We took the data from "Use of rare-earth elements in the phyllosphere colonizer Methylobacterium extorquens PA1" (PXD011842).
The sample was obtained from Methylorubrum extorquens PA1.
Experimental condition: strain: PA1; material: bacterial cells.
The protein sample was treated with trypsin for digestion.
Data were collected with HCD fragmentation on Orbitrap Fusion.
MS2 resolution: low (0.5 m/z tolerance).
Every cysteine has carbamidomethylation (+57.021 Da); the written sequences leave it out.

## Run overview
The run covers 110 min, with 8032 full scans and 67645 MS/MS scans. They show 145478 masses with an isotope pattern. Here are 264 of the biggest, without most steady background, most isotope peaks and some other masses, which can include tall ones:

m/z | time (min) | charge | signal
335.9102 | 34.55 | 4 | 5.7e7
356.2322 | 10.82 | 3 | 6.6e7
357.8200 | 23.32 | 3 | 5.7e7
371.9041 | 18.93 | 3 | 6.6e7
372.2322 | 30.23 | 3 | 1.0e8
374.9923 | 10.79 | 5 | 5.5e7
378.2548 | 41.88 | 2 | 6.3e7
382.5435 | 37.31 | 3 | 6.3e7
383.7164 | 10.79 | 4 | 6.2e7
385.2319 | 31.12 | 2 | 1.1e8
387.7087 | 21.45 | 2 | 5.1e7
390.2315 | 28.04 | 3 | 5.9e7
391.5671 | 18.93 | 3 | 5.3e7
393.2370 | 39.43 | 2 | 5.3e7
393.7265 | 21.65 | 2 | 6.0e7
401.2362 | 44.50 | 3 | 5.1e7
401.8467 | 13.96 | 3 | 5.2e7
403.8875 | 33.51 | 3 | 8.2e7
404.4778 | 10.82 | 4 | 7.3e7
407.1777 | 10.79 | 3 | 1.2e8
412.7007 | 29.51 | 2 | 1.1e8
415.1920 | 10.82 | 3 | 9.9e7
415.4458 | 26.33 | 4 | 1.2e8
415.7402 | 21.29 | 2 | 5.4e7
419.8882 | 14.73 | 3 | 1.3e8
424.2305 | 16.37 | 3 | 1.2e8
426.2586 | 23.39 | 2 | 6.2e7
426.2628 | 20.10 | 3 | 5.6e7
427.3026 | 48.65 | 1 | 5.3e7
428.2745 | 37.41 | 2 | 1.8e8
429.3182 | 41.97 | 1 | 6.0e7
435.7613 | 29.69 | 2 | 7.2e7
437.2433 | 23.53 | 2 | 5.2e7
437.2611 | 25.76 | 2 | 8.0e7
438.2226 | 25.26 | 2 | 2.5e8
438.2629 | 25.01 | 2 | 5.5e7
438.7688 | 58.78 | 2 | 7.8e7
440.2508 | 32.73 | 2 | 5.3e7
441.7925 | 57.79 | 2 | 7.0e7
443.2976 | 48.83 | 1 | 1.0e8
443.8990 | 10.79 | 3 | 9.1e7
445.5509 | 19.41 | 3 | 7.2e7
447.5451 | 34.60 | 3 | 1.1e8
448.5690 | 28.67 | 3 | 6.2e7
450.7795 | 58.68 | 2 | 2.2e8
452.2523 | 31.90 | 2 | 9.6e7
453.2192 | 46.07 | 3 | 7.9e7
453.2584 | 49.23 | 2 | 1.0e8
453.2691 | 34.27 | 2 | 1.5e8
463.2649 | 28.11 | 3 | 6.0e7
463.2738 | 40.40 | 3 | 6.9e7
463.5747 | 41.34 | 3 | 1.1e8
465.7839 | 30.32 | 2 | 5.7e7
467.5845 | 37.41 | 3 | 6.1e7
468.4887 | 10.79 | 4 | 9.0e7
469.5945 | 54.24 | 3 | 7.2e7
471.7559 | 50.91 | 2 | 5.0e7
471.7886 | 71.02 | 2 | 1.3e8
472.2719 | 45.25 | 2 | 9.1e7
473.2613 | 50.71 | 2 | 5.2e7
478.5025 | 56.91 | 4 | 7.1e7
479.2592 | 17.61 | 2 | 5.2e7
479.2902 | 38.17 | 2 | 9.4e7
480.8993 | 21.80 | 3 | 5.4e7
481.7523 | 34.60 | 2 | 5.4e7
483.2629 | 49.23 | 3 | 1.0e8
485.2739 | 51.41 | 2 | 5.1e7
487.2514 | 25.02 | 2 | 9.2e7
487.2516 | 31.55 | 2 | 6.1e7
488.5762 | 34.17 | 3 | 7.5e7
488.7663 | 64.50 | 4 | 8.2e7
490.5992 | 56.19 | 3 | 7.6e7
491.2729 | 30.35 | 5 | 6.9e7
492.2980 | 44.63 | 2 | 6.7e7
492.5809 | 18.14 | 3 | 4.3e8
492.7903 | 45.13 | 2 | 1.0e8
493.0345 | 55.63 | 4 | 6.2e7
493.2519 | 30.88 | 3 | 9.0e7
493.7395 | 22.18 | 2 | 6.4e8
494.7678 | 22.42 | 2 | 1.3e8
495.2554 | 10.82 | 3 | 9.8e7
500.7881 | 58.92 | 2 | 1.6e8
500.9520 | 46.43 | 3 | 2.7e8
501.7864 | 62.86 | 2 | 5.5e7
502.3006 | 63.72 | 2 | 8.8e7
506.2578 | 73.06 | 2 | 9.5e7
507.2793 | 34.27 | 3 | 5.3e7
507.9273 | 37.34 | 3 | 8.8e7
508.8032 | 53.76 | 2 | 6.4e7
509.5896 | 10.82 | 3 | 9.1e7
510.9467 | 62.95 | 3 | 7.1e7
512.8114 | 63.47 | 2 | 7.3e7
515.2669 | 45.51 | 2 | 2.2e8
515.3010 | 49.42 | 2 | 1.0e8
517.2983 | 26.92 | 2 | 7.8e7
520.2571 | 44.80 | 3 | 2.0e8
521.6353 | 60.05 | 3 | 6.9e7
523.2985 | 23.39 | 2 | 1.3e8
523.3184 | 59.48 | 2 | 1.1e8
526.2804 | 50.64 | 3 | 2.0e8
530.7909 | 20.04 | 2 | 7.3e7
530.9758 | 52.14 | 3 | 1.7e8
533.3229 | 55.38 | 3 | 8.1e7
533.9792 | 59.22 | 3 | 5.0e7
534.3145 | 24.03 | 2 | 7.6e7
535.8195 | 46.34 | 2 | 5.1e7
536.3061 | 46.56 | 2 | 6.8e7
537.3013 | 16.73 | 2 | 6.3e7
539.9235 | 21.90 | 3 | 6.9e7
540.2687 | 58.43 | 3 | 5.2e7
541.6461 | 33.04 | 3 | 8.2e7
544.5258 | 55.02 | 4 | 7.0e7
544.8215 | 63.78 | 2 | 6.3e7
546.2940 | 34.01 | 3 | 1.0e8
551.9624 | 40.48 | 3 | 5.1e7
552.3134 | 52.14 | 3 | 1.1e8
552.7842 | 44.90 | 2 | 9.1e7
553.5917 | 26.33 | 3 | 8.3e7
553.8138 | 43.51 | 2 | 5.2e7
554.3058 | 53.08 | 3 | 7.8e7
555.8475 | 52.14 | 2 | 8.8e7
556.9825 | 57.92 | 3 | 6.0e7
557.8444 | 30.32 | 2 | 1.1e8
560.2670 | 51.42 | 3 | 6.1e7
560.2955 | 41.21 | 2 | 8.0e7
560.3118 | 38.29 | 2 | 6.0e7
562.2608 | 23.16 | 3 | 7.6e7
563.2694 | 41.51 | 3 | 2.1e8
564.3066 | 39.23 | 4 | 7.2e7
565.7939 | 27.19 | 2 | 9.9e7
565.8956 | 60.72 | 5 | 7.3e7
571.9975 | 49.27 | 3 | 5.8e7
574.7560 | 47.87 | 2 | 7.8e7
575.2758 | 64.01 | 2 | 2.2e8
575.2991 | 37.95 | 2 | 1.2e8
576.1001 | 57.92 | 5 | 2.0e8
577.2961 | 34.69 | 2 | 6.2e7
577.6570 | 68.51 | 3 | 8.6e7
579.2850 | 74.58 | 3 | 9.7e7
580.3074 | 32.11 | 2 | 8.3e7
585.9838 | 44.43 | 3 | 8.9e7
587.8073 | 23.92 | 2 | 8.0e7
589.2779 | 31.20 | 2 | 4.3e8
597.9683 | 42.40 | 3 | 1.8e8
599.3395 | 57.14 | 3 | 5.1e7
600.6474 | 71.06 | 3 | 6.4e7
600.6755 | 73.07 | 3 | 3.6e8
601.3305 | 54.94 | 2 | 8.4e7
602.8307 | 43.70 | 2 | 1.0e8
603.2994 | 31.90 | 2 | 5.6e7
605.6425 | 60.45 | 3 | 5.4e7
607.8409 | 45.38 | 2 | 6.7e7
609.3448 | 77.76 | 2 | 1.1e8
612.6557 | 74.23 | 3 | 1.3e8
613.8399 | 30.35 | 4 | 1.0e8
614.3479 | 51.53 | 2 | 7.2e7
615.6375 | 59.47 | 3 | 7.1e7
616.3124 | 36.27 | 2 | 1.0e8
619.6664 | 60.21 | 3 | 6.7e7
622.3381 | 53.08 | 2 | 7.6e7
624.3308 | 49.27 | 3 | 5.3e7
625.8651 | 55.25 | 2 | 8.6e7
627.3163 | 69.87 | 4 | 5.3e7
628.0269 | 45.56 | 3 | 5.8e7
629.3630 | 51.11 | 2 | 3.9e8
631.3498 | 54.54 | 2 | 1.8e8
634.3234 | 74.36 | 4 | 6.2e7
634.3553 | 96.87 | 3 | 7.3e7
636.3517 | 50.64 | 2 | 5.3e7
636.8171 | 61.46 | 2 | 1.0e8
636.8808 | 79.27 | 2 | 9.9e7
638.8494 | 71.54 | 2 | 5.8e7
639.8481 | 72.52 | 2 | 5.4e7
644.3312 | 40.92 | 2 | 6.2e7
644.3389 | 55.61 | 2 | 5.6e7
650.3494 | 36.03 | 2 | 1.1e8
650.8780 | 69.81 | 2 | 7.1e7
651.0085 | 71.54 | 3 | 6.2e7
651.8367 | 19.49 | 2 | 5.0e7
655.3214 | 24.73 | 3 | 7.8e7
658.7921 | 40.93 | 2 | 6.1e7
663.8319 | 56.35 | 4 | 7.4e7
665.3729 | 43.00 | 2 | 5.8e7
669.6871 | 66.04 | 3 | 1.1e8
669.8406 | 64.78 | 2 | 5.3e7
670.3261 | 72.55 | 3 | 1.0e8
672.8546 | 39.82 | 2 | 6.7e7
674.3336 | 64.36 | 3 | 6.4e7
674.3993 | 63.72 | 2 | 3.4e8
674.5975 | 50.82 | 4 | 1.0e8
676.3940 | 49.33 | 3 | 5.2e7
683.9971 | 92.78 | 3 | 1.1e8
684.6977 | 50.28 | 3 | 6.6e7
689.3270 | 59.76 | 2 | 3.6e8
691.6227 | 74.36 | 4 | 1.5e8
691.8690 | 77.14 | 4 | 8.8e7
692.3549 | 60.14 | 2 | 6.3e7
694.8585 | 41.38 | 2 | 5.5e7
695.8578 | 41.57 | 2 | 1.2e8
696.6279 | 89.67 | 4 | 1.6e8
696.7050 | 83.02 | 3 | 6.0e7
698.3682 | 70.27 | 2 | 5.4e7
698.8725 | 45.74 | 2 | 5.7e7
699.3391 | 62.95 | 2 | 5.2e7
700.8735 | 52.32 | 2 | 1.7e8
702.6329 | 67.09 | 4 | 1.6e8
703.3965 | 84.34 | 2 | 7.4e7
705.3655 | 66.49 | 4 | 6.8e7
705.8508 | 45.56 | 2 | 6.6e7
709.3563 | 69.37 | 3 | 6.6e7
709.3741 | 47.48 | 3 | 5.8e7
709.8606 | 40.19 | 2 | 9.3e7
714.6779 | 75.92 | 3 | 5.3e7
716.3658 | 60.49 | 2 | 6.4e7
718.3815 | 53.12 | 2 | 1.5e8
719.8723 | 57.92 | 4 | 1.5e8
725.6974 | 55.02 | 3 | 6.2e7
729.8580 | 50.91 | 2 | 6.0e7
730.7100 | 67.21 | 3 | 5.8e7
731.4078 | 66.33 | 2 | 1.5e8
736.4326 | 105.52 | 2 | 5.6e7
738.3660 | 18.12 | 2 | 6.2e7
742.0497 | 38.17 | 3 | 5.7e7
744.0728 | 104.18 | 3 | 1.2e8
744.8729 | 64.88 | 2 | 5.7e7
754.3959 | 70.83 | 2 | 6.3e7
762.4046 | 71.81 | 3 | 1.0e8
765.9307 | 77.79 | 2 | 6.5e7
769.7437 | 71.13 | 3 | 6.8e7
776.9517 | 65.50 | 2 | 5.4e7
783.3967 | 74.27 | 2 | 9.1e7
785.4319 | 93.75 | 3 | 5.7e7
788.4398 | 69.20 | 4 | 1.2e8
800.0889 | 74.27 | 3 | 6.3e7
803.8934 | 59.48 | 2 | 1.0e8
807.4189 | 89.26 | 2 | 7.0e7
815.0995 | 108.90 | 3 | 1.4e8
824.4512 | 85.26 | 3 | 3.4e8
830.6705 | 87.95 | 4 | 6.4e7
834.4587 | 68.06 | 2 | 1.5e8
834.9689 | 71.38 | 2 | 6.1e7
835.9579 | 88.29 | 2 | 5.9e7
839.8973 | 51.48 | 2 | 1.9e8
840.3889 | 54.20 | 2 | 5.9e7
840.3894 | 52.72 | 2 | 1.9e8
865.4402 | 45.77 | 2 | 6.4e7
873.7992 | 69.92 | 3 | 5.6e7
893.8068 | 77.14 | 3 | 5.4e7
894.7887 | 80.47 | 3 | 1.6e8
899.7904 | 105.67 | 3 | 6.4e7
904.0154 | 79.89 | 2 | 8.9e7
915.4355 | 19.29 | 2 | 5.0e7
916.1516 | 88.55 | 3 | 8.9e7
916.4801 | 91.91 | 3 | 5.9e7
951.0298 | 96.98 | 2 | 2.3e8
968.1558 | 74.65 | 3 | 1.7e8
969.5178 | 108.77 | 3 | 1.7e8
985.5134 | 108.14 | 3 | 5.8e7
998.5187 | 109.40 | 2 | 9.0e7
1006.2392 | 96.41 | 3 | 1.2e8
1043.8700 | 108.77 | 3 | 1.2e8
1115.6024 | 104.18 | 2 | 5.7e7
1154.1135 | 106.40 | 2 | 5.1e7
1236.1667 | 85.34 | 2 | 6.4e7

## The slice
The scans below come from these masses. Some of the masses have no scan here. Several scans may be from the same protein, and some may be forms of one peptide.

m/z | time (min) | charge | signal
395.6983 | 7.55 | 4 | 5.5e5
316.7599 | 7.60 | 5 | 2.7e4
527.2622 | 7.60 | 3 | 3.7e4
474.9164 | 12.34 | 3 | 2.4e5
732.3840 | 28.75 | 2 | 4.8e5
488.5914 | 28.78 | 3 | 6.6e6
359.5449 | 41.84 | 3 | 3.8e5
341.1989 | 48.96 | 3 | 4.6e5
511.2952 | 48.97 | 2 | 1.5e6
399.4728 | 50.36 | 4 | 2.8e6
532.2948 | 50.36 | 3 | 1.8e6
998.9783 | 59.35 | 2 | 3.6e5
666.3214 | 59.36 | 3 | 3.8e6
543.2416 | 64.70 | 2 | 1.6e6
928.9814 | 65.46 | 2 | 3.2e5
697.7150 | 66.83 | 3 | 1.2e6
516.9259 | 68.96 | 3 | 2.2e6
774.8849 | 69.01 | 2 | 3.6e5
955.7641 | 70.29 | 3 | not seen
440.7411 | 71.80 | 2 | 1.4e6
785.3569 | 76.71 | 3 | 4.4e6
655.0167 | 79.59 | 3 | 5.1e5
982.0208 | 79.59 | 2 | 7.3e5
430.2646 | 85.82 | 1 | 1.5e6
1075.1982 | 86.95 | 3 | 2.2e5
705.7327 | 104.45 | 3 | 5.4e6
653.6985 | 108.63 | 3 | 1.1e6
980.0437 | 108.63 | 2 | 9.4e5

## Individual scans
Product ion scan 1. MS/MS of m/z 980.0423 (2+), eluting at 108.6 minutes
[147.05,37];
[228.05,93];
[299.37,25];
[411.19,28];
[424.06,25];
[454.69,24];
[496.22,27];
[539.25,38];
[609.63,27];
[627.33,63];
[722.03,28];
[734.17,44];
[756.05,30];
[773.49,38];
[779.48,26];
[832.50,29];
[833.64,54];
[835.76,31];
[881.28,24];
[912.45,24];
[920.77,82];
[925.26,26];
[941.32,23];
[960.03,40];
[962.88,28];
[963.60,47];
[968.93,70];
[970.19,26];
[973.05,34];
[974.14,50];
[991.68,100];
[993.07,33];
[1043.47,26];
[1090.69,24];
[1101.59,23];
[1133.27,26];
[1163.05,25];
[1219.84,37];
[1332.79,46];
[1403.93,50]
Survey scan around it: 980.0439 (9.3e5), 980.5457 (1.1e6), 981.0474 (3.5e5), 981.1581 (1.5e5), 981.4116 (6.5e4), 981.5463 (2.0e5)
Fragment ions: 147.05 = y1 +K, 773.49 = y7, 920.77 = y8 +F, 991.68 = y9 +A, 496.22 = y9^2+, 1090.69 = y10 +V, 1219.84 = y11 +E, 1332.79 = y12 +L, 1403.93 = y13 +A, 228.05 = b2 +LN, 299.37 = b3 +A, 627.33 = b6 +EQA, 411.19 = b4-NH3, 539.25 = b5-NH3
Candidate sequences:
1) LNAEQALEVAFLTAELVK | 99%
Protein: Phospho-2-dehydro-3-deoxyheptonate aldolase (KEC54_11455, A0AAX3WPV1, Methylorubrum extorquens)

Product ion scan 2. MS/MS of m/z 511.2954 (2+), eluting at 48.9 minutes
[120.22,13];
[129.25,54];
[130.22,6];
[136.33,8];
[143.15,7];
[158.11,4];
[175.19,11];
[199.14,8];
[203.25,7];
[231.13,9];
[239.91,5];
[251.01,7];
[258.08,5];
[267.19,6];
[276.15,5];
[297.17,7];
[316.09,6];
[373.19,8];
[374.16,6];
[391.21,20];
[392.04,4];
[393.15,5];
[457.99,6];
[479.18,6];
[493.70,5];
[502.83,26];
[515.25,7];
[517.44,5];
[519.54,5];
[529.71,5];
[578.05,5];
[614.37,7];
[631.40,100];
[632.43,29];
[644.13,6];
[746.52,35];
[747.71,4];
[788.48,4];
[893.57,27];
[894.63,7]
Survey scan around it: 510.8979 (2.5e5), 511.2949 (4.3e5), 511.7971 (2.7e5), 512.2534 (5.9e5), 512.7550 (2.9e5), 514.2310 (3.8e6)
Fragment ions: 175.19 = y1 +R, 631.40 = y5, 746.52 = y6 +D, 893.57 = y7 +F, 276.15 = b2 +KF, 391.21 = b3 +D, 158.11 = y1-NH3, 517.44 = y4-NH3, 614.37 = y5-NH3, 373.19 = b3-H2O, 120.22 = imm(F), 392.04 = b3 13C, 632.43 = y5 13C, 747.71 = y6 13C, 894.63 = y7 13C
Candidate sequences:
1) KFDPVFLR | 99%
Protein: L,D-transpeptidase (KEC54_01260, A0A1P8QLA1, Methylorubrum extorquens)

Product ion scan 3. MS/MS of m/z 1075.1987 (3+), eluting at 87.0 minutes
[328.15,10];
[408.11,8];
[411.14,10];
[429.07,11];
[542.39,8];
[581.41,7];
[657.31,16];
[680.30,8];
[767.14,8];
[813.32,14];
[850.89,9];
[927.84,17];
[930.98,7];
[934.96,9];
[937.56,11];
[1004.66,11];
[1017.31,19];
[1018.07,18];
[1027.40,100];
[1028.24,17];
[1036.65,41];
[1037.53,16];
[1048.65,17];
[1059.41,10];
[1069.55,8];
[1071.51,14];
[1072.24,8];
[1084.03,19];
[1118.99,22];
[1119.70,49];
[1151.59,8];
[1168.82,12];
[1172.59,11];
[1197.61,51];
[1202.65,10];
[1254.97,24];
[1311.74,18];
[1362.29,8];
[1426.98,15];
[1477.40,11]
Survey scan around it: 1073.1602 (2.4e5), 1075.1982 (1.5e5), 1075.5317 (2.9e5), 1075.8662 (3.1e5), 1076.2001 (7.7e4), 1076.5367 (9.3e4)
Fragment ions: 1036.65 = y9, 1151.59 = y10 +N[Deamidated], 934.96 = y16^2+, 1027.40 = y18^2+ +PS, 1084.03 = y19^2+ +L, 1118.99 = y20^2+ +A, 1168.82 = y21^2+ +V, 1254.97 = y23^2+ +DG, 1017.31 = y28^3+, 680.30 = y12-H2O^2+, 813.32 = b8-H2O, 1069.55 = precursor-H2O^3+, 1037.53 = y9 13C
Candidate sequences:
1) SSPTETLDGVALPSYRGDIIN[Deamidated]GLTFNEEAR | 50%
2) SSPTETLDGVALPSYRGDIINGLTFN[Deamidated]EEAR | 35%
Protein: Phospho-2-dehydro-3-deoxyheptonate aldolase (KEC54_11455, A0AAX3WPV1, Methylorubrum extorquens)

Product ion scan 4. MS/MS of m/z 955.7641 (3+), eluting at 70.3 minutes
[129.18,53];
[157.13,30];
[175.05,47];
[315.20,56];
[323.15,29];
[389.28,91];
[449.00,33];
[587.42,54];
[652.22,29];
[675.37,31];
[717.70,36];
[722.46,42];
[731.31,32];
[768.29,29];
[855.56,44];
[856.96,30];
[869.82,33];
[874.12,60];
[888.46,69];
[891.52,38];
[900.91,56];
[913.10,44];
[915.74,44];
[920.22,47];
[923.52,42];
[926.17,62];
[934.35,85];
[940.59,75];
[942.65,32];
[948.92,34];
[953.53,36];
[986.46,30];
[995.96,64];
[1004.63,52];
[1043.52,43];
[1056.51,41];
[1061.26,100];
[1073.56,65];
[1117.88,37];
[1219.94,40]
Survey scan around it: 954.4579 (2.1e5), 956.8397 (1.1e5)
Fragment ions: 175.05 = y1 +R, 675.37 = y6, 1056.51 = y9 +DEH, 940.59 = y17^2+, 1004.63 = y18^2+ +Q, 1061.26 = y19^2+ +L, 1117.88 = y20^2+ +L, 157.13 = b2 +VG, 986.46 = b10, 1043.52 = b11 +G, 129.18 = a2
Candidate sequences:
1) VGAGEAFLLQGGDCAESFDEHSADNIR | 90%
Protein: Phospho-2-dehydro-3-deoxyheptonate aldolase (KEC54_11455, A0AAX3WPV1, Methylorubrum extorquens)

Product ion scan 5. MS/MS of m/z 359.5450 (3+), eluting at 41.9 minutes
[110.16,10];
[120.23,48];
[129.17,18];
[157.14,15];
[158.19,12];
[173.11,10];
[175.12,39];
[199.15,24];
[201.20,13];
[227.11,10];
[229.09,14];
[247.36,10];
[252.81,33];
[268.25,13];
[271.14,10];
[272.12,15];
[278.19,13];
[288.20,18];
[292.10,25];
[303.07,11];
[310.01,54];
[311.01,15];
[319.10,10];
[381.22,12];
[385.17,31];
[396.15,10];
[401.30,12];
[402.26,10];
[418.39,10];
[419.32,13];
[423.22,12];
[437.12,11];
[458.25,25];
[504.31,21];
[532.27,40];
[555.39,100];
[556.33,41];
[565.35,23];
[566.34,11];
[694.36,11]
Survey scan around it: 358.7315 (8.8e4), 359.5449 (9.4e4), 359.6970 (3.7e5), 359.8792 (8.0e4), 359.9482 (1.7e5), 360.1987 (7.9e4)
Fragment ions: 175.12 = y1 +R, 288.20 = y2 +I, 401.30 = y3 +L, 201.20 = y3^2+, 458.25 = y4 +G, 555.39 = y5 +P, 278.19 = y5^2+, 157.14 = b2 +VG, 272.12 = b3 +D, 310.01 = b6^2+ +HLP, 271.14 = y2-NH3, 504.31 = b5-H2O, 252.81 = b5-H2O^2+, 129.17 = a2, 381.22 = a4, 110.16 = imm(H), 556.33 = y5 13C
Candidate sequences:
1) VGDHLPGLIR | 99%
Protein: Phospho-2-dehydro-3-deoxyheptonate aldolase (KEC54_11455, A0AAX3WPV1, Methylorubrum extorquens)

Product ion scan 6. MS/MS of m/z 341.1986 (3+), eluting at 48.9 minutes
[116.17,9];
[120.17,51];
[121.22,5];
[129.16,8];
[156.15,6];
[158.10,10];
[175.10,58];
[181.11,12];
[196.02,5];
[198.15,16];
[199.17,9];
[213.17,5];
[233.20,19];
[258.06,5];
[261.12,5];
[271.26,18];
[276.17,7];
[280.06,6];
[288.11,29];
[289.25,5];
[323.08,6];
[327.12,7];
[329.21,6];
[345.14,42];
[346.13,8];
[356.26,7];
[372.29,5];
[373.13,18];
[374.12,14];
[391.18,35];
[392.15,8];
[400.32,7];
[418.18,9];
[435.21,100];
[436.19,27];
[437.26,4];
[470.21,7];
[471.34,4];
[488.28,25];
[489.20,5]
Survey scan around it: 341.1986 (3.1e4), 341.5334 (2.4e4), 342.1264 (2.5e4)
The same neutral mass as scan 2, in a different charge state and at about the same time. Shared peaks include that scan's b2, b3 and y1.
Fragment ions: 175.10 = y1 +R, 288.11 = y2 +L, 435.21 = y3 +F, 276.17 = b2 +KF, 391.18 = b3 +D, 488.28 = b4 +P, 158.10 = y1-NH3, 271.26 = y2-NH3, 373.13 = b3-H2O, 470.21 = b4-H2O, 120.17 = imm(F), 392.15 = b3 13C, 436.19 = y3 13C, 489.20 = b4 13C
Candidate sequences:
1) KFDPVFLR | 99%
Protein: L,D-transpeptidase (KEC54_01260, A0A1P8QLA1, Methylorubrum extorquens)

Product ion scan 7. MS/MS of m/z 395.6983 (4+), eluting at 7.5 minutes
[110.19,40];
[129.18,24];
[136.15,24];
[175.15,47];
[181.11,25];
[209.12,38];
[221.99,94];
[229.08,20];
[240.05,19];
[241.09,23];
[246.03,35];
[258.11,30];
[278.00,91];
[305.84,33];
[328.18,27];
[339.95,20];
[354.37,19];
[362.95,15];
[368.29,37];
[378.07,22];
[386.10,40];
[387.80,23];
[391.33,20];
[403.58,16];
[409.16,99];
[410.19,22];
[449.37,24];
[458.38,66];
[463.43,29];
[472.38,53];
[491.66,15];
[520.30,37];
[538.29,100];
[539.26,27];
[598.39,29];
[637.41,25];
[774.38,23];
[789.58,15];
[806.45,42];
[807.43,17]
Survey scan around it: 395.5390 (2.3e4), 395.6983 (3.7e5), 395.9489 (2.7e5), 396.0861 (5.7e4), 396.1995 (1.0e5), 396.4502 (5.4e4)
Fragment ions: 175.15 = y1 +R, 409.16 = y3 +YA, 538.29 = y4 +E, 637.41 = y5 +V, 774.38 = y6 +H, 387.80 = y6^2+, 491.66 = y8^2+ +HA, 258.11 = b2 +TR, 386.10 = b3 +Q, 598.39 = b5 +PD, 368.29 = b6^2+ +H, 806.45 = b7 +A, 403.58 = b7^2+, 472.38 = b8^2+ +H, 229.08 = y2-NH3, 241.09 = b2-NH3, 246.03 = y2 or b6^3+, 463.43 = b8-H2O^2+ or b12-H2O^3+, 110.19 = imm(H), 136.15 = imm(Y), 410.19 = y3 13C, 539.26 = y4 13C, 807.43 = b7 13C
Candidate sequences:
1) TRQPDHAHVEYAR | 99%
Protein: Phospho-2-dehydro-3-deoxyheptonate aldolase (KEC54_11455, A0AAX3WPV1, Methylorubrum extorquens)

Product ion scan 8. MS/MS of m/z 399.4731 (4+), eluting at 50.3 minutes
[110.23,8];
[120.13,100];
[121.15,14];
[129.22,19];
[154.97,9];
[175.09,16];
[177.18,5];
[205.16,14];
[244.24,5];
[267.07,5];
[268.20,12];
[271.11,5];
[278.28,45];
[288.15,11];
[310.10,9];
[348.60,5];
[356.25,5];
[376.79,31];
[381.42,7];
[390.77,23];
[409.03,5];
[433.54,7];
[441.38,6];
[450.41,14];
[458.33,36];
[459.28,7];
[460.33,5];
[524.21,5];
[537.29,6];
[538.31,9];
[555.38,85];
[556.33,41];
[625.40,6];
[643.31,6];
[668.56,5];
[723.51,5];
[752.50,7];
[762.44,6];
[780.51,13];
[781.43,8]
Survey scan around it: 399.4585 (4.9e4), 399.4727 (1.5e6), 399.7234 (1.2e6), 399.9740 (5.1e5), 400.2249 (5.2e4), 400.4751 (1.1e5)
Against scan 5, the neutral mass is about 518.25 Da heavier. Recurring here: scan 5's y1, y2, y4, y5 and y5^2+.
Fragment ions: 175.09 = y1 +R, 288.15 = y2 +I, 458.33 = y4 +GL, 555.38 = y5 +P, 278.28 = y5^2+, 668.56 = y6 +L, 205.16 = b2 +FG, 271.11 = y2-NH3, 537.29 = y5-H2O, 538.31 = y5-NH3, 177.18 = a2, 310.10 = b9^3+ or b6^2+, 120.13 = imm(F), 459.28 = y4 13C, 556.33 = y5 13C
Candidate sequences:
1) FGADKVGDHLPGLIR | 99%
Protein: Phospho-2-dehydro-3-deoxyheptonate aldolase (KEC54_11455, A0AAX3WPV1, Methylorubrum extorquens)

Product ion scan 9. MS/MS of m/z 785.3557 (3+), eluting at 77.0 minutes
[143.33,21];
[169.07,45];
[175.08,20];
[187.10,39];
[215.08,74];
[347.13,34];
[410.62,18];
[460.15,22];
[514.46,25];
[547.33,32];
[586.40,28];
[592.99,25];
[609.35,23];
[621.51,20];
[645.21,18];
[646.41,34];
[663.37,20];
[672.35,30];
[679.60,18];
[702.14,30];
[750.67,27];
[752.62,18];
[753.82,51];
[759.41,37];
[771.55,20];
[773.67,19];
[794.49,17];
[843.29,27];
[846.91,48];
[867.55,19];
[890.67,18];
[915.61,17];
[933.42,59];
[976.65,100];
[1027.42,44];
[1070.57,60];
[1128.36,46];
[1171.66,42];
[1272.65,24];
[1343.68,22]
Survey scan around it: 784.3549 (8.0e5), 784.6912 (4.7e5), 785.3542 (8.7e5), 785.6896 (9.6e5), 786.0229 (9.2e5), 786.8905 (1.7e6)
Fragment ions: 175.08 = y1 +R, 347.13 = y3 +GD, 460.15 = y4 +I, 646.41 = y5 +W, 759.41 = y6 +L, 890.67 = y7 +M, 1027.42 = y8 +H, 514.46 = y8^2+, 1171.66 = y10 +SG, 586.40 = y10^2+, 1272.65 = y11 +T, 1343.68 = y12 +A, 672.35 = y12^2+, 753.82 = y13^2+ +Y, 846.91 = y14^2+ +W, 933.42 = y16^2+ +GD, 976.65 = y17^2+ +S, 1070.57 = y19^2+ +ST, 1128.36 = y20^2+ +D, 752.62 = y20^3+, 215.08 = b2 +VD, 547.33 = b6, 663.37 = y12-H2O^2+, 187.10 = a2
Candidate sequences:
1) VDSTSGDWYATSGHMLWIGDR | 99%
Protein: Phospho-2-dehydro-3-deoxyheptonate aldolase (KEC54_11455, A0AAX3WPV1, Methylorubrum extorquens)

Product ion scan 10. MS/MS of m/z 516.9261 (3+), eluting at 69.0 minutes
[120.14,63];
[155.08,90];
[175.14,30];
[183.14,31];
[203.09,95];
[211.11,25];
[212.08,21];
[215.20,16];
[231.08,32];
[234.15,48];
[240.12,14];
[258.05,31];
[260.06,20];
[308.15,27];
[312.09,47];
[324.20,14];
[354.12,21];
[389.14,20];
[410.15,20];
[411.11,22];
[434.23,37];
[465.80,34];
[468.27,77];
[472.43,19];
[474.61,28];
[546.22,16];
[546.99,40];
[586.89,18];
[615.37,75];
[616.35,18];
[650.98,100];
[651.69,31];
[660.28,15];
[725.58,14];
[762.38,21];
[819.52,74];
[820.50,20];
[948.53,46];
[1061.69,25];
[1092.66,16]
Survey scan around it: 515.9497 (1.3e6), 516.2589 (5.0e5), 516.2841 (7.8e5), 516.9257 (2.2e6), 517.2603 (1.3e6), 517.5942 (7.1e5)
Fragment ions: 175.14 = y1 +R, 312.09 = y2 +H, 468.27 = y4 +GV, 615.37 = y5 +F, 308.15 = y5^2+, 762.38 = y6 +F, 819.52 = y7 +G, 410.15 = y7^2+, 948.53 = y8 +E, 474.61 = y8^2+, 1061.69 = y9 +I, 660.28 = y11^2+ +QE, 725.58 = y12^2+ +M, 231.08 = b2 +VM, 586.89 = y10-H2O^2+, 203.09 = a2, 120.14 = imm(F), 616.35 = y5 13C, 820.50 = y7 13C
Candidate sequences:
1) VMQEIEGFFGVHR | 99%
Protein: Phospho-2-dehydro-3-deoxyheptonate aldolase (KEC54_11455, A0AAX3WPV1, Methylorubrum extorquens)

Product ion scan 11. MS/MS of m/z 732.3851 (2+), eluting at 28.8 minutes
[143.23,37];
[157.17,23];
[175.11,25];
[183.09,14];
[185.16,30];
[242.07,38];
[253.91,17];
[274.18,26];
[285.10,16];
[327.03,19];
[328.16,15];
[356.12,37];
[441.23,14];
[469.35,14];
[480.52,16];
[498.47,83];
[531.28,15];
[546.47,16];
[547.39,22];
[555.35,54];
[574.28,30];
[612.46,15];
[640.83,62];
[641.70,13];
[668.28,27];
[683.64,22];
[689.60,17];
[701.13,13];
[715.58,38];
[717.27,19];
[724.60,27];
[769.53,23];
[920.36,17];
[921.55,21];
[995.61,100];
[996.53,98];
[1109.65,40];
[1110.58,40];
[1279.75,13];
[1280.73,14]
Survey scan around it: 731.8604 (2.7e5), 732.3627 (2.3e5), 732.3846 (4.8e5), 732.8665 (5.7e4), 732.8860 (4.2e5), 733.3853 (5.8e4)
Fragment ions: 175.11 = y1 +R, 274.18 = y2 +V, 531.28 = y4 +QE, 668.28 = y5 +H, 769.53 = y6 +T, 995.61 = y8 +PE, 498.47 = y8^2+, 1109.65 = y9 +N, 555.35 = y9^2+, 1279.75 = y11 +GI, 185.16 = b2 +AI, 242.07 = b3 +G, 469.35 = b5 +IN, 546.47 = y9-H2O^2+, 441.23 = a5, 157.17 = a2 or y1-H2O
Candidate sequences:
1) AIGINPETHQEVR | 99%
Protein: Phospho-2-dehydro-3-deoxyheptonate aldolase (KEC54_11455, A0AAX3WPV1, Methylorubrum extorquens)

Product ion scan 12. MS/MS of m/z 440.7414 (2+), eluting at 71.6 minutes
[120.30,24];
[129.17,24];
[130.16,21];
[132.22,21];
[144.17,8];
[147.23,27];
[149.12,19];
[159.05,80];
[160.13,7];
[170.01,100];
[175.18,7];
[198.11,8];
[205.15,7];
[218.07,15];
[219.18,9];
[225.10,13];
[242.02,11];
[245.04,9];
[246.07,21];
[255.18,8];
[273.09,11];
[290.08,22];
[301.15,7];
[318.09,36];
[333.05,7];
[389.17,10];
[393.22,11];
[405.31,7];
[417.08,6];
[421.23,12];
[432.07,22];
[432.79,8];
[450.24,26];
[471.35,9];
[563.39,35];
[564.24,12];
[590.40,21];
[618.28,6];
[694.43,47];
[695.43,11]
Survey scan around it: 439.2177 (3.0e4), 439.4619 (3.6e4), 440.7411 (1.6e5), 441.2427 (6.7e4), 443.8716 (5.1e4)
Fragment ions: 147.23 = y1 +K, 246.07 = y2 +V, 393.22 = y3 +F, 450.24 = y4 +G, 563.39 = y5 +L, 694.43 = y6 +M, 318.09 = b2 +WM, 129.17 = y1-H2O, 301.15 = b2-NH3, 618.28 = b5-NH3, 290.08 = a2, 120.30 = imm(F), 564.24 = y5 13C, 695.43 = y6 13C
Candidate sequences:
1) WMLGFVK | 99%
Protein: Phospho-2-dehydro-3-deoxyheptonate aldolase (KEC54_11455, A0AAX3WPV1, Methylorubrum extorquens)

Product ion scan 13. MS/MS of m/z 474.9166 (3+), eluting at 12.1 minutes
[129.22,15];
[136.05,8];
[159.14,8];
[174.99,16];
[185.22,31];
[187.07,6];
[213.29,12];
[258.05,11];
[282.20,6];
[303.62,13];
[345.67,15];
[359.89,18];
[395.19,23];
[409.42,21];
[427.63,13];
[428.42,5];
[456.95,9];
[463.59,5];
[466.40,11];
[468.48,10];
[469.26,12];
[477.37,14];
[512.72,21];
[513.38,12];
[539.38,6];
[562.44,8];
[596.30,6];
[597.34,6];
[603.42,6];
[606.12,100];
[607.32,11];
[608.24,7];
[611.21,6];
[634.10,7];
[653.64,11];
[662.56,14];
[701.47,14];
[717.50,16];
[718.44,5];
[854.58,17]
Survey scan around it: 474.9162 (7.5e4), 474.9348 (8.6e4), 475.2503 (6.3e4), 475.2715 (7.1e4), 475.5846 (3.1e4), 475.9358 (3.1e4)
Fragment ions: 174.99 = y1 +R, 606.12 = y5, 303.62 = y5^2+, 634.10 = y11^2+, 185.22 = b3^2+ +RRG, 409.42 = b7^2+, 539.38 = b9^2+ +PY, 596.30 = b10^2+ +N, 359.89 = b6^2+ or b9^3+, 136.05 = imm(Y), 607.32 = y5 13C
Candidate sequences:
1) RRGGQYVPYNGR | 99%
Protein: L,D-transpeptidase (KEC54_01260, A0A1P8QLA1, Methylorubrum extorquens)

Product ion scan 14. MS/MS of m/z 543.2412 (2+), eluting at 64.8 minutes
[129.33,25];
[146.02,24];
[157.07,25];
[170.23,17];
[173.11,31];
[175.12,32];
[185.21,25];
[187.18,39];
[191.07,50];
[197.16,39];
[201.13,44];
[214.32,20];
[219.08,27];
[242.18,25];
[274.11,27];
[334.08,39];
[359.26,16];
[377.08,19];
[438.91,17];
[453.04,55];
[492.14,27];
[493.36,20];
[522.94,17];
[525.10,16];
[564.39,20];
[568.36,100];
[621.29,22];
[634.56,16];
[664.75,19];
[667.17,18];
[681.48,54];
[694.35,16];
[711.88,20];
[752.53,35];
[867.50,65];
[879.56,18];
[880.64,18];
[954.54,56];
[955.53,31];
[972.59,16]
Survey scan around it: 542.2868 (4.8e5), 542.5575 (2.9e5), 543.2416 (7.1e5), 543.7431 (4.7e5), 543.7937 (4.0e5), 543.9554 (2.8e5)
Fragment ions: 175.12 = y1 +R, 453.04 = y3 +FM, 568.36 = y4 +D, 681.48 = y5 +L, 752.53 = y6 +A, 867.50 = y7 +D, 954.54 = y8 +S, 219.08 = b2 +MS, 334.08 = b3 +D, 157.07 = y1-H2O, 201.13 = b2-H2O, 191.07 = a2, 955.53 = y8 13C
Candidate sequences:
1) MSDALDFMR | 99%
Protein: Phospho-2-dehydro-3-deoxyheptonate aldolase (KEC54_11455, A0AAX3WPV1, Methylorubrum extorquens)

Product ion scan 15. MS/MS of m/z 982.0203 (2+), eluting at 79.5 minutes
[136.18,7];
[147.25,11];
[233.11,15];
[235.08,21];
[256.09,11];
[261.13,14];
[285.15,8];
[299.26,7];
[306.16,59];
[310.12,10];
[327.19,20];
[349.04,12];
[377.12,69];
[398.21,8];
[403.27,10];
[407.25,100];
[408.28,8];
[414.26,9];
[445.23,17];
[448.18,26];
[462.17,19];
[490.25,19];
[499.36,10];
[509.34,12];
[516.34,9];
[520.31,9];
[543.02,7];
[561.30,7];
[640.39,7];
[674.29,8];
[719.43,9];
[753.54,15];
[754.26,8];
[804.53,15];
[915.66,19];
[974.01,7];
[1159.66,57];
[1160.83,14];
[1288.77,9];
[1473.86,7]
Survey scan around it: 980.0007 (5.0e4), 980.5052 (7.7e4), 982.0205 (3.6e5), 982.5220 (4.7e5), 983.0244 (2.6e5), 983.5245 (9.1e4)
Fragment ions: 147.25 = y1 +K, 310.12 = y2 +Y, 407.25 = y3 +P, 520.31 = y4 +I, 719.43 = y6 +QA, 915.66 = y8 +PV, 1159.66 = y10 +PF, 1288.77 = y11 +E, 1473.86 = y13 +AN, 235.08 = b2 +AY, 306.16 = b3 +A, 377.12 = b4 +A, 490.25 = b5 +I, 561.30 = b6 +A, 804.53 = b8 +NE, 349.04 = a4, 462.17 = a5, 136.18 = imm(Y), 408.28 = y3 13C, 1160.83 = y10 13C
Candidate sequences:
1) AYAAIANEPFPVQAIPYK | 99%
Protein: L,D-transpeptidase (KEC54_01260, A0A1P8QLA1, Methylorubrum extorquens)

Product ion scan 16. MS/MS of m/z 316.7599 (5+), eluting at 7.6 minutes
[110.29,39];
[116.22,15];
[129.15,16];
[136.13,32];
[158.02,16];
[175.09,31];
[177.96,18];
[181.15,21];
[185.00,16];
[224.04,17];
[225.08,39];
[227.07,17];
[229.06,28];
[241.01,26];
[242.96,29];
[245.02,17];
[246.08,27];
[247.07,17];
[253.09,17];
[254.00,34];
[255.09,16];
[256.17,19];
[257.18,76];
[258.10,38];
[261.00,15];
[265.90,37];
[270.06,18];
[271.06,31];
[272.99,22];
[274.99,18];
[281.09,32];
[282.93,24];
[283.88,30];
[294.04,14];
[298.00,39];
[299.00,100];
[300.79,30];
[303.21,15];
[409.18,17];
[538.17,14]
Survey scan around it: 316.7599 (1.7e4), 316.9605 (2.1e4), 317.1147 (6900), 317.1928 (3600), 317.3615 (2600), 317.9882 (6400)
Same neutral mass as scan 7, in a different charge state and at about the same time. Recurring here: scan 7's y1, y3 and y4.
Fragment ions: 175.09 = y1 +R, 246.08 = y2 +A, 409.18 = y3 +Y, 538.17 = y4 +E, 158.02 = y1-NH3, 229.06 = y2-NH3, 110.29 = imm(H), 136.13 = imm(Y)
Candidate sequences:
1) TRQPDHAHVEYAR | 95%
Protein: Phospho-2-dehydro-3-deoxyheptonate aldolase (KEC54_11455, A0AAX3WPV1, Methylorubrum extorquens)

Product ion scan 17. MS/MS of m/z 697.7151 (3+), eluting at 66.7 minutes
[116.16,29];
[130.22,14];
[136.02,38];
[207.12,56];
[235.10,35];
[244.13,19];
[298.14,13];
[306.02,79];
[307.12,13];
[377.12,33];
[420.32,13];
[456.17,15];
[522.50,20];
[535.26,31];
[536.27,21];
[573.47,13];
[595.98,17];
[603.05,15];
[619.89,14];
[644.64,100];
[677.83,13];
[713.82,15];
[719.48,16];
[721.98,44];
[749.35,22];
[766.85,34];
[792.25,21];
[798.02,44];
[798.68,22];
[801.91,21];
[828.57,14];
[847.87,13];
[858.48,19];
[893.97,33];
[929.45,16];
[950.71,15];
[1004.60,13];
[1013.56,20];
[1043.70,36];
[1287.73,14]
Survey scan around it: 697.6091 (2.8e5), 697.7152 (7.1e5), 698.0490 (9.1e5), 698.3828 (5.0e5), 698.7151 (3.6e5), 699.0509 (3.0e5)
Against scan 15, the neutral mass is about 128.10 Da heavier. Recurring here: scan 15's b2, b3 and b4. Shifted by that mass: that scan's y3 to 535.26 (y4 here), y8 to 1043.70 (y9 here), y10 to 1287.73 (y11 here).
Fragment ions: 535.26 = y4, 719.48 = y6 +AI, 1043.70 = y9 +PVQ, 522.50 = y9^2+, 595.98 = y10^2+ +F, 1287.73 = y11 +P, 644.64 = y11^2+, 801.91 = y14^2+ +ANE, 893.97 = y16^2+ +AI, 619.89 = y17^3+ +A, 235.10 = b2 +AY, 306.02 = b3 +A, 377.12 = b4 +A, 573.47 = b11^2+, 420.32 = y3-H2O, 677.83 = b13-H2O^2+, 207.12 = a2, 929.45 = y17^2+ or y8-NH3, 136.02 = imm(Y)
Candidate sequences:
1) AYAAIANEPFPVQAIPYKK | 99%
Protein: L,D-transpeptidase (KEC54_01260, A0A1P8QLA1, Methylorubrum extorquens)

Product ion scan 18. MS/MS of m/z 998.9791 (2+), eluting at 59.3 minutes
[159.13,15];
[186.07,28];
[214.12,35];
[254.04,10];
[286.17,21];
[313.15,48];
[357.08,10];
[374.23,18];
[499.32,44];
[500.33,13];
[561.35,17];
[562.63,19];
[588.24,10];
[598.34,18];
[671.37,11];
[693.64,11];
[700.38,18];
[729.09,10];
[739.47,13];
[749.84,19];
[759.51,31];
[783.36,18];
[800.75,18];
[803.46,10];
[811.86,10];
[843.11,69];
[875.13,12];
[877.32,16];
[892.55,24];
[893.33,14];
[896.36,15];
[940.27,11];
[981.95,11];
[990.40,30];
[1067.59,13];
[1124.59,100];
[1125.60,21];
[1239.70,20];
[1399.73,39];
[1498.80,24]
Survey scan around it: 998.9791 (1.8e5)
Fragment ions: 374.23 = y4, 588.24 = y6 +TI, 759.51 = y8 +GN, 896.36 = y9 +H, 1124.59 = y11 +PM, 1239.70 = y12 +D, 1399.73 = y13 +C, 700.38 = y13^2+, 1498.80 = y14 +V, 749.84 = y14^2+, 843.11 = y15^2+ +W, 892.55 = y16^2+ +V, 214.12 = b2 +NV, 313.15 = b3 +V, 499.32 = b4 +W, 598.34 = b5 +V, 286.17 = y3-NH3, 357.08 = y4-NH3, 186.07 = a2, 159.13 = imm(W), 500.33 = b4 13C, 1125.60 = y11 13C
Candidate sequences:
1) NVVWVCDPMHGNTIAAGR | 99%
Protein: Phospho-2-dehydro-3-deoxyheptonate aldolase (KEC54_11455, A0AAX3WPV1, Methylorubrum extorquens)

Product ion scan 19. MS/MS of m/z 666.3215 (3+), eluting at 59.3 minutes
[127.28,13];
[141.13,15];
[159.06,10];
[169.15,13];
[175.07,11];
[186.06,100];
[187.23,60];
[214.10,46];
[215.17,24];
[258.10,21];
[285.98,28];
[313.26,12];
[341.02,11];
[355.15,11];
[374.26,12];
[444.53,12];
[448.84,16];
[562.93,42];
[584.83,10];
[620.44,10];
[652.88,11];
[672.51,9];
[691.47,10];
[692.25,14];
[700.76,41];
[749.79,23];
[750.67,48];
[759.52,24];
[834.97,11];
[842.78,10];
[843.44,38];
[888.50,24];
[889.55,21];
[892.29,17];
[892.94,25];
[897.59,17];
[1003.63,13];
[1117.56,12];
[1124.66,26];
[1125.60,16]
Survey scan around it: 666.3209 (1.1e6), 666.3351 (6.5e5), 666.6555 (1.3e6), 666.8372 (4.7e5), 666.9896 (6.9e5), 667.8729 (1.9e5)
The same neutral mass as scan 18, at another charge and at about the same time. The peaks in common include that scan's b2, b3, y4, y8, y11, y13^2+, y14^2+ and y15^2+.
Fragment ions: 175.07 = y1 +R, 374.26 = y4 +AAG, 759.52 = y8, 448.84 = y9^2+ +H, 1124.66 = y11 +PM, 562.93 = y11^2+, 700.76 = y13^2+ +CD, 749.79 = y14^2+ +V, 842.78 = y15^2+ +W, 214.10 = b2 +NV, 313.26 = b3 +V, 691.47 = y13-H2O^2+, 186.06 = a2, 159.06 = imm(W), 1125.60 = y11 13C
Candidate sequences:
1) NVVWVCDPMHGNTIAAGR | 99%
Protein: Phospho-2-dehydro-3-deoxyheptonate aldolase (KEC54_11455, A0AAX3WPV1, Methylorubrum extorquens)

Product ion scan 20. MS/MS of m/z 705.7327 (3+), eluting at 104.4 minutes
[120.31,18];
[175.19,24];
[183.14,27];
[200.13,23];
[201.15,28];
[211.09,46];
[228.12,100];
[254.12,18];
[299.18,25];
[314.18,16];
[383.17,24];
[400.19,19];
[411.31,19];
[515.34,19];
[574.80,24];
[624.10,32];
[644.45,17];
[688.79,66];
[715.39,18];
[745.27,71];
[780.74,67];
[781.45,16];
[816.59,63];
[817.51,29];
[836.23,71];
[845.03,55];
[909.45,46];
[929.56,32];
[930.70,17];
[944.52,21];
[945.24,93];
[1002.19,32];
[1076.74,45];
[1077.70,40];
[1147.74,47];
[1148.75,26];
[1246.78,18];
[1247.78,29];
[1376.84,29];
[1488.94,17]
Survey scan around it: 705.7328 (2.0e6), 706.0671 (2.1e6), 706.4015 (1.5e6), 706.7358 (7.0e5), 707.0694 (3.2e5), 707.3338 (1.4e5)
Compared with scan 1, the neutral mass is about 156.11 Da heavier. The peaks in common include scan 1's b2 and b3. Shifted by that mass: that scan's y7 to 929.56 (y8 here), y8 to 1076.74 (y9 here), y9 to 1147.74 (y10 here), y10 to 1246.78 (y11 here), y12 to 1488.94 (y13 here).
Fragment ions: 175.19 = y1 +R, 515.34 = y4 +LVK, 644.45 = y5 +E, 715.39 = y6 +A, 816.59 = y7 +T, 929.56 = y8 +L, 1076.74 = y9 +F, 1147.74 = y10 +A, 574.80 = y10^2+, 1246.78 = y11 +V, 624.10 = y11^2+, 688.79 = y12^2+ +E, 1488.94 = y13 +L, 745.27 = y13^2+, 780.74 = y14^2+ +A, 909.45 = y16^2+ +EQ, 944.52 = y17^2+ +A, 228.12 = b2 +LN, 299.18 = b3 +A, 314.18 = b6^2+ +EQA, 411.31 = b4-NH3, 200.13 = a2, 120.31 = imm(F), 817.51 = y7 13C, 930.70 = y8 13C, 1148.75 = y10 13C
Candidate sequences:
1) LNAEQALEVAFLTAELVKR | 99%
Protein: Phospho-2-dehydro-3-deoxyheptonate aldolase (KEC54_11455, A0AAX3WPV1, Methylorubrum extorquens)

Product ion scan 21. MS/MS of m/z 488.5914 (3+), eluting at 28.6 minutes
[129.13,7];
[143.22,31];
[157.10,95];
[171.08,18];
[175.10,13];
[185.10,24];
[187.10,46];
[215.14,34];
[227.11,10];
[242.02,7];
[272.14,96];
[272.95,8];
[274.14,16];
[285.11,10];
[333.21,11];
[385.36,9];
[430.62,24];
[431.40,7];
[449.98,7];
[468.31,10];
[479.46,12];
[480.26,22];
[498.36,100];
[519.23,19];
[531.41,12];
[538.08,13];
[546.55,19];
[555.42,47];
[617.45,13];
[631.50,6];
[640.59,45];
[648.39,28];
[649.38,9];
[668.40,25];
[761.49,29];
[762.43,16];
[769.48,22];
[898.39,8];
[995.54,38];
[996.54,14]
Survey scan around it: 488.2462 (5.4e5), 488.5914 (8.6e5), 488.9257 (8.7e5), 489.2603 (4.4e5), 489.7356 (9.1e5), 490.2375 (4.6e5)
The same neutral mass as scan 11, at another charge and at about the same time. The peaks in common include scan 11's b3, y1, y2, y5, y6, y8, y8^2+ and y9^2+.
Fragment ions: 175.10 = y1 +R, 274.14 = y2 +V, 668.40 = y5 +HQE, 769.48 = y6 +T, 385.36 = y6^2+, 898.39 = y7 +E, 449.98 = y7^2+, 995.54 = y8 +P, 498.36 = y8^2+, 555.42 = y9^2+ +N, 640.59 = y11^2+ +GI, 185.10 = b2 +AI, 242.02 = b3 +G, 631.50 = y11-H2O^2+, 157.10 = a2 or y1-H2O, 531.41 = b10^2+ or y4, 996.54 = y8 13C
Candidate sequences:
1) AIGINPETHQEVR | 99%
Protein: Phospho-2-dehydro-3-deoxyheptonate aldolase (KEC54_11455, A0AAX3WPV1, Methylorubrum extorquens)

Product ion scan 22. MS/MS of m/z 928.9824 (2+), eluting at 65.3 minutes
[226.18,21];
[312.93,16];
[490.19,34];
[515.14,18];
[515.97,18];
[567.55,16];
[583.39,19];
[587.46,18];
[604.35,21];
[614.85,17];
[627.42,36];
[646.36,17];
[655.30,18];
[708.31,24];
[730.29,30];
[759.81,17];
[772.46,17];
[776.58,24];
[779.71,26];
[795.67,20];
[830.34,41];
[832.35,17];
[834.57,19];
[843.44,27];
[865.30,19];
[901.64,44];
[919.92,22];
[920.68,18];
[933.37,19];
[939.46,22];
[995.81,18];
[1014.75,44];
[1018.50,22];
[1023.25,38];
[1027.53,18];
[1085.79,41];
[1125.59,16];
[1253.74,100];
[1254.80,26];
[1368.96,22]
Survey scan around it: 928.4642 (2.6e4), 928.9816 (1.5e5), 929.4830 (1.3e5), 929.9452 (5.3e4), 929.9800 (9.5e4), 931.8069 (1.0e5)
Fragment ions: none
Candidate sequences: not identified

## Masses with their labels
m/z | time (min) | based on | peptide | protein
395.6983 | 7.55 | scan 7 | TRQPDHAHVEYAR | Phospho-2-dehydro-3-deoxyheptonate aldolase (A0AAX3WPV1)
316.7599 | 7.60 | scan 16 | TRQPDHAHVEYAR | Phospho-2-dehydro-3-deoxyheptonate aldolase (A0AAX3WPV1)
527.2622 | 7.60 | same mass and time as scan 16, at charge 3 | TRQPDHAHVEYAR | Phospho-2-dehydro-3-deoxyheptonate aldolase (A0AAX3WPV1)
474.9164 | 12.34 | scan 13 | RRGGQYVPYNGR | L,D-transpeptidase (A0A1P8QLA1)
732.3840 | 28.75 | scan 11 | AIGINPETHQEVR | Phospho-2-dehydro-3-deoxyheptonate aldolase (A0AAX3WPV1)
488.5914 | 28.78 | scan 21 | AIGINPETHQEVR | Phospho-2-dehydro-3-deoxyheptonate aldolase (A0AAX3WPV1)
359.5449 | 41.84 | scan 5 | VGDHLPGLIR | Phospho-2-dehydro-3-deoxyheptonate aldolase (A0AAX3WPV1)
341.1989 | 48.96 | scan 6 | KFDPVFLR | L,D-transpeptidase (A0A1P8QLA1)
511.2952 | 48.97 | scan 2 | KFDPVFLR | L,D-transpeptidase (A0A1P8QLA1)
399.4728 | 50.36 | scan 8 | FGADKVGDHLPGLIR | Phospho-2-dehydro-3-deoxyheptonate aldolase (A0AAX3WPV1)
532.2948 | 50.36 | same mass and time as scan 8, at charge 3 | FGADKVGDHLPGLIR | Phospho-2-dehydro-3-deoxyheptonate aldolase (A0AAX3WPV1)
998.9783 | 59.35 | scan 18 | NVVWVCDPMHGNTIAAGR | Phospho-2-dehydro-3-deoxyheptonate aldolase (A0AAX3WPV1)
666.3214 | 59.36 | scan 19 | NVVWVCDPMHGNTIAAGR | Phospho-2-dehydro-3-deoxyheptonate aldolase (A0AAX3WPV1)
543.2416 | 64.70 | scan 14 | MSDALDFMR | Phospho-2-dehydro-3-deoxyheptonate aldolase (A0AAX3WPV1)
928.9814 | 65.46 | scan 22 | unknown | -
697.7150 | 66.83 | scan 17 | AYAAIANEPFPVQAIPYKK | L,D-transpeptidase (A0A1P8QLA1)
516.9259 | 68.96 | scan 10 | VMQEIEGFFGVHR | Phospho-2-dehydro-3-deoxyheptonate aldolase (A0AAX3WPV1)
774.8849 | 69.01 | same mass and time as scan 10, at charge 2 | VMQEIEGFFGVHR | Phospho-2-dehydro-3-deoxyheptonate aldolase (A0AAX3WPV1)
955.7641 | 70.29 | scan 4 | VGAGEAFLLQGGDCAESFDEHSADNIR | Phospho-2-dehydro-3-deoxyheptonate aldolase (A0AAX3WPV1)
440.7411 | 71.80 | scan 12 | WMLGFVK | Phospho-2-dehydro-3-deoxyheptonate aldolase (A0AAX3WPV1)
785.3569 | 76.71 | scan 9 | VDSTSGDWYATSGHMLWIGDR | Phospho-2-dehydro-3-deoxyheptonate aldolase (A0AAX3WPV1)
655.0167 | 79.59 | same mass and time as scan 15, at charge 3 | AYAAIANEPFPVQAIPYK | L,D-transpeptidase (A0A1P8QLA1)
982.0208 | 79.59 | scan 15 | AYAAIANEPFPVQAIPYK | L,D-transpeptidase (A0A1P8QLA1)
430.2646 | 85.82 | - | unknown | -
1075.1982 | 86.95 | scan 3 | SSPTETLDGVALPSYRGDIIN[Deamidated]GLTFNEEAR (site uncertain) | Phospho-2-dehydro-3-deoxyheptonate aldolase (A0AAX3WPV1)
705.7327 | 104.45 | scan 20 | LNAEQALEVAFLTAELVKR | Phospho-2-dehydro-3-deoxyheptonate aldolase (A0AAX3WPV1)
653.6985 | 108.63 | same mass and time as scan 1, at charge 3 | LNAEQALEVAFLTAELVK | Phospho-2-dehydro-3-deoxyheptonate aldolase (A0AAX3WPV1)
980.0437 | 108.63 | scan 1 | LNAEQALEVAFLTAELVK | Phospho-2-dehydro-3-deoxyheptonate aldolase (A0AAX3WPV1)

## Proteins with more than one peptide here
- Scans 1, 3, 4, 5, 7, 8, 9, 10, 11, 12, 14, 16, 18, 19, 20 and 21: 13 peptides of Phospho-2-dehydro-3-deoxyheptonate aldolase (KEC54_11455, A0AAX3WPV1, Methylorubrum extorquens). These scans cover residues 56-82, 118-147, 185-191, 206-227, 249-282, 323-337, 345-362, 371-383 and 428-446 of its 460 residues.
- Scans 2, 6, 13, 15 and 17: 4 peptides of L,D-transpeptidase (KEC54_01260, A0A1P8QLA1, Methylorubrum extorquens). These scans cover residues 50-61 and 125-150 of its 305 residues.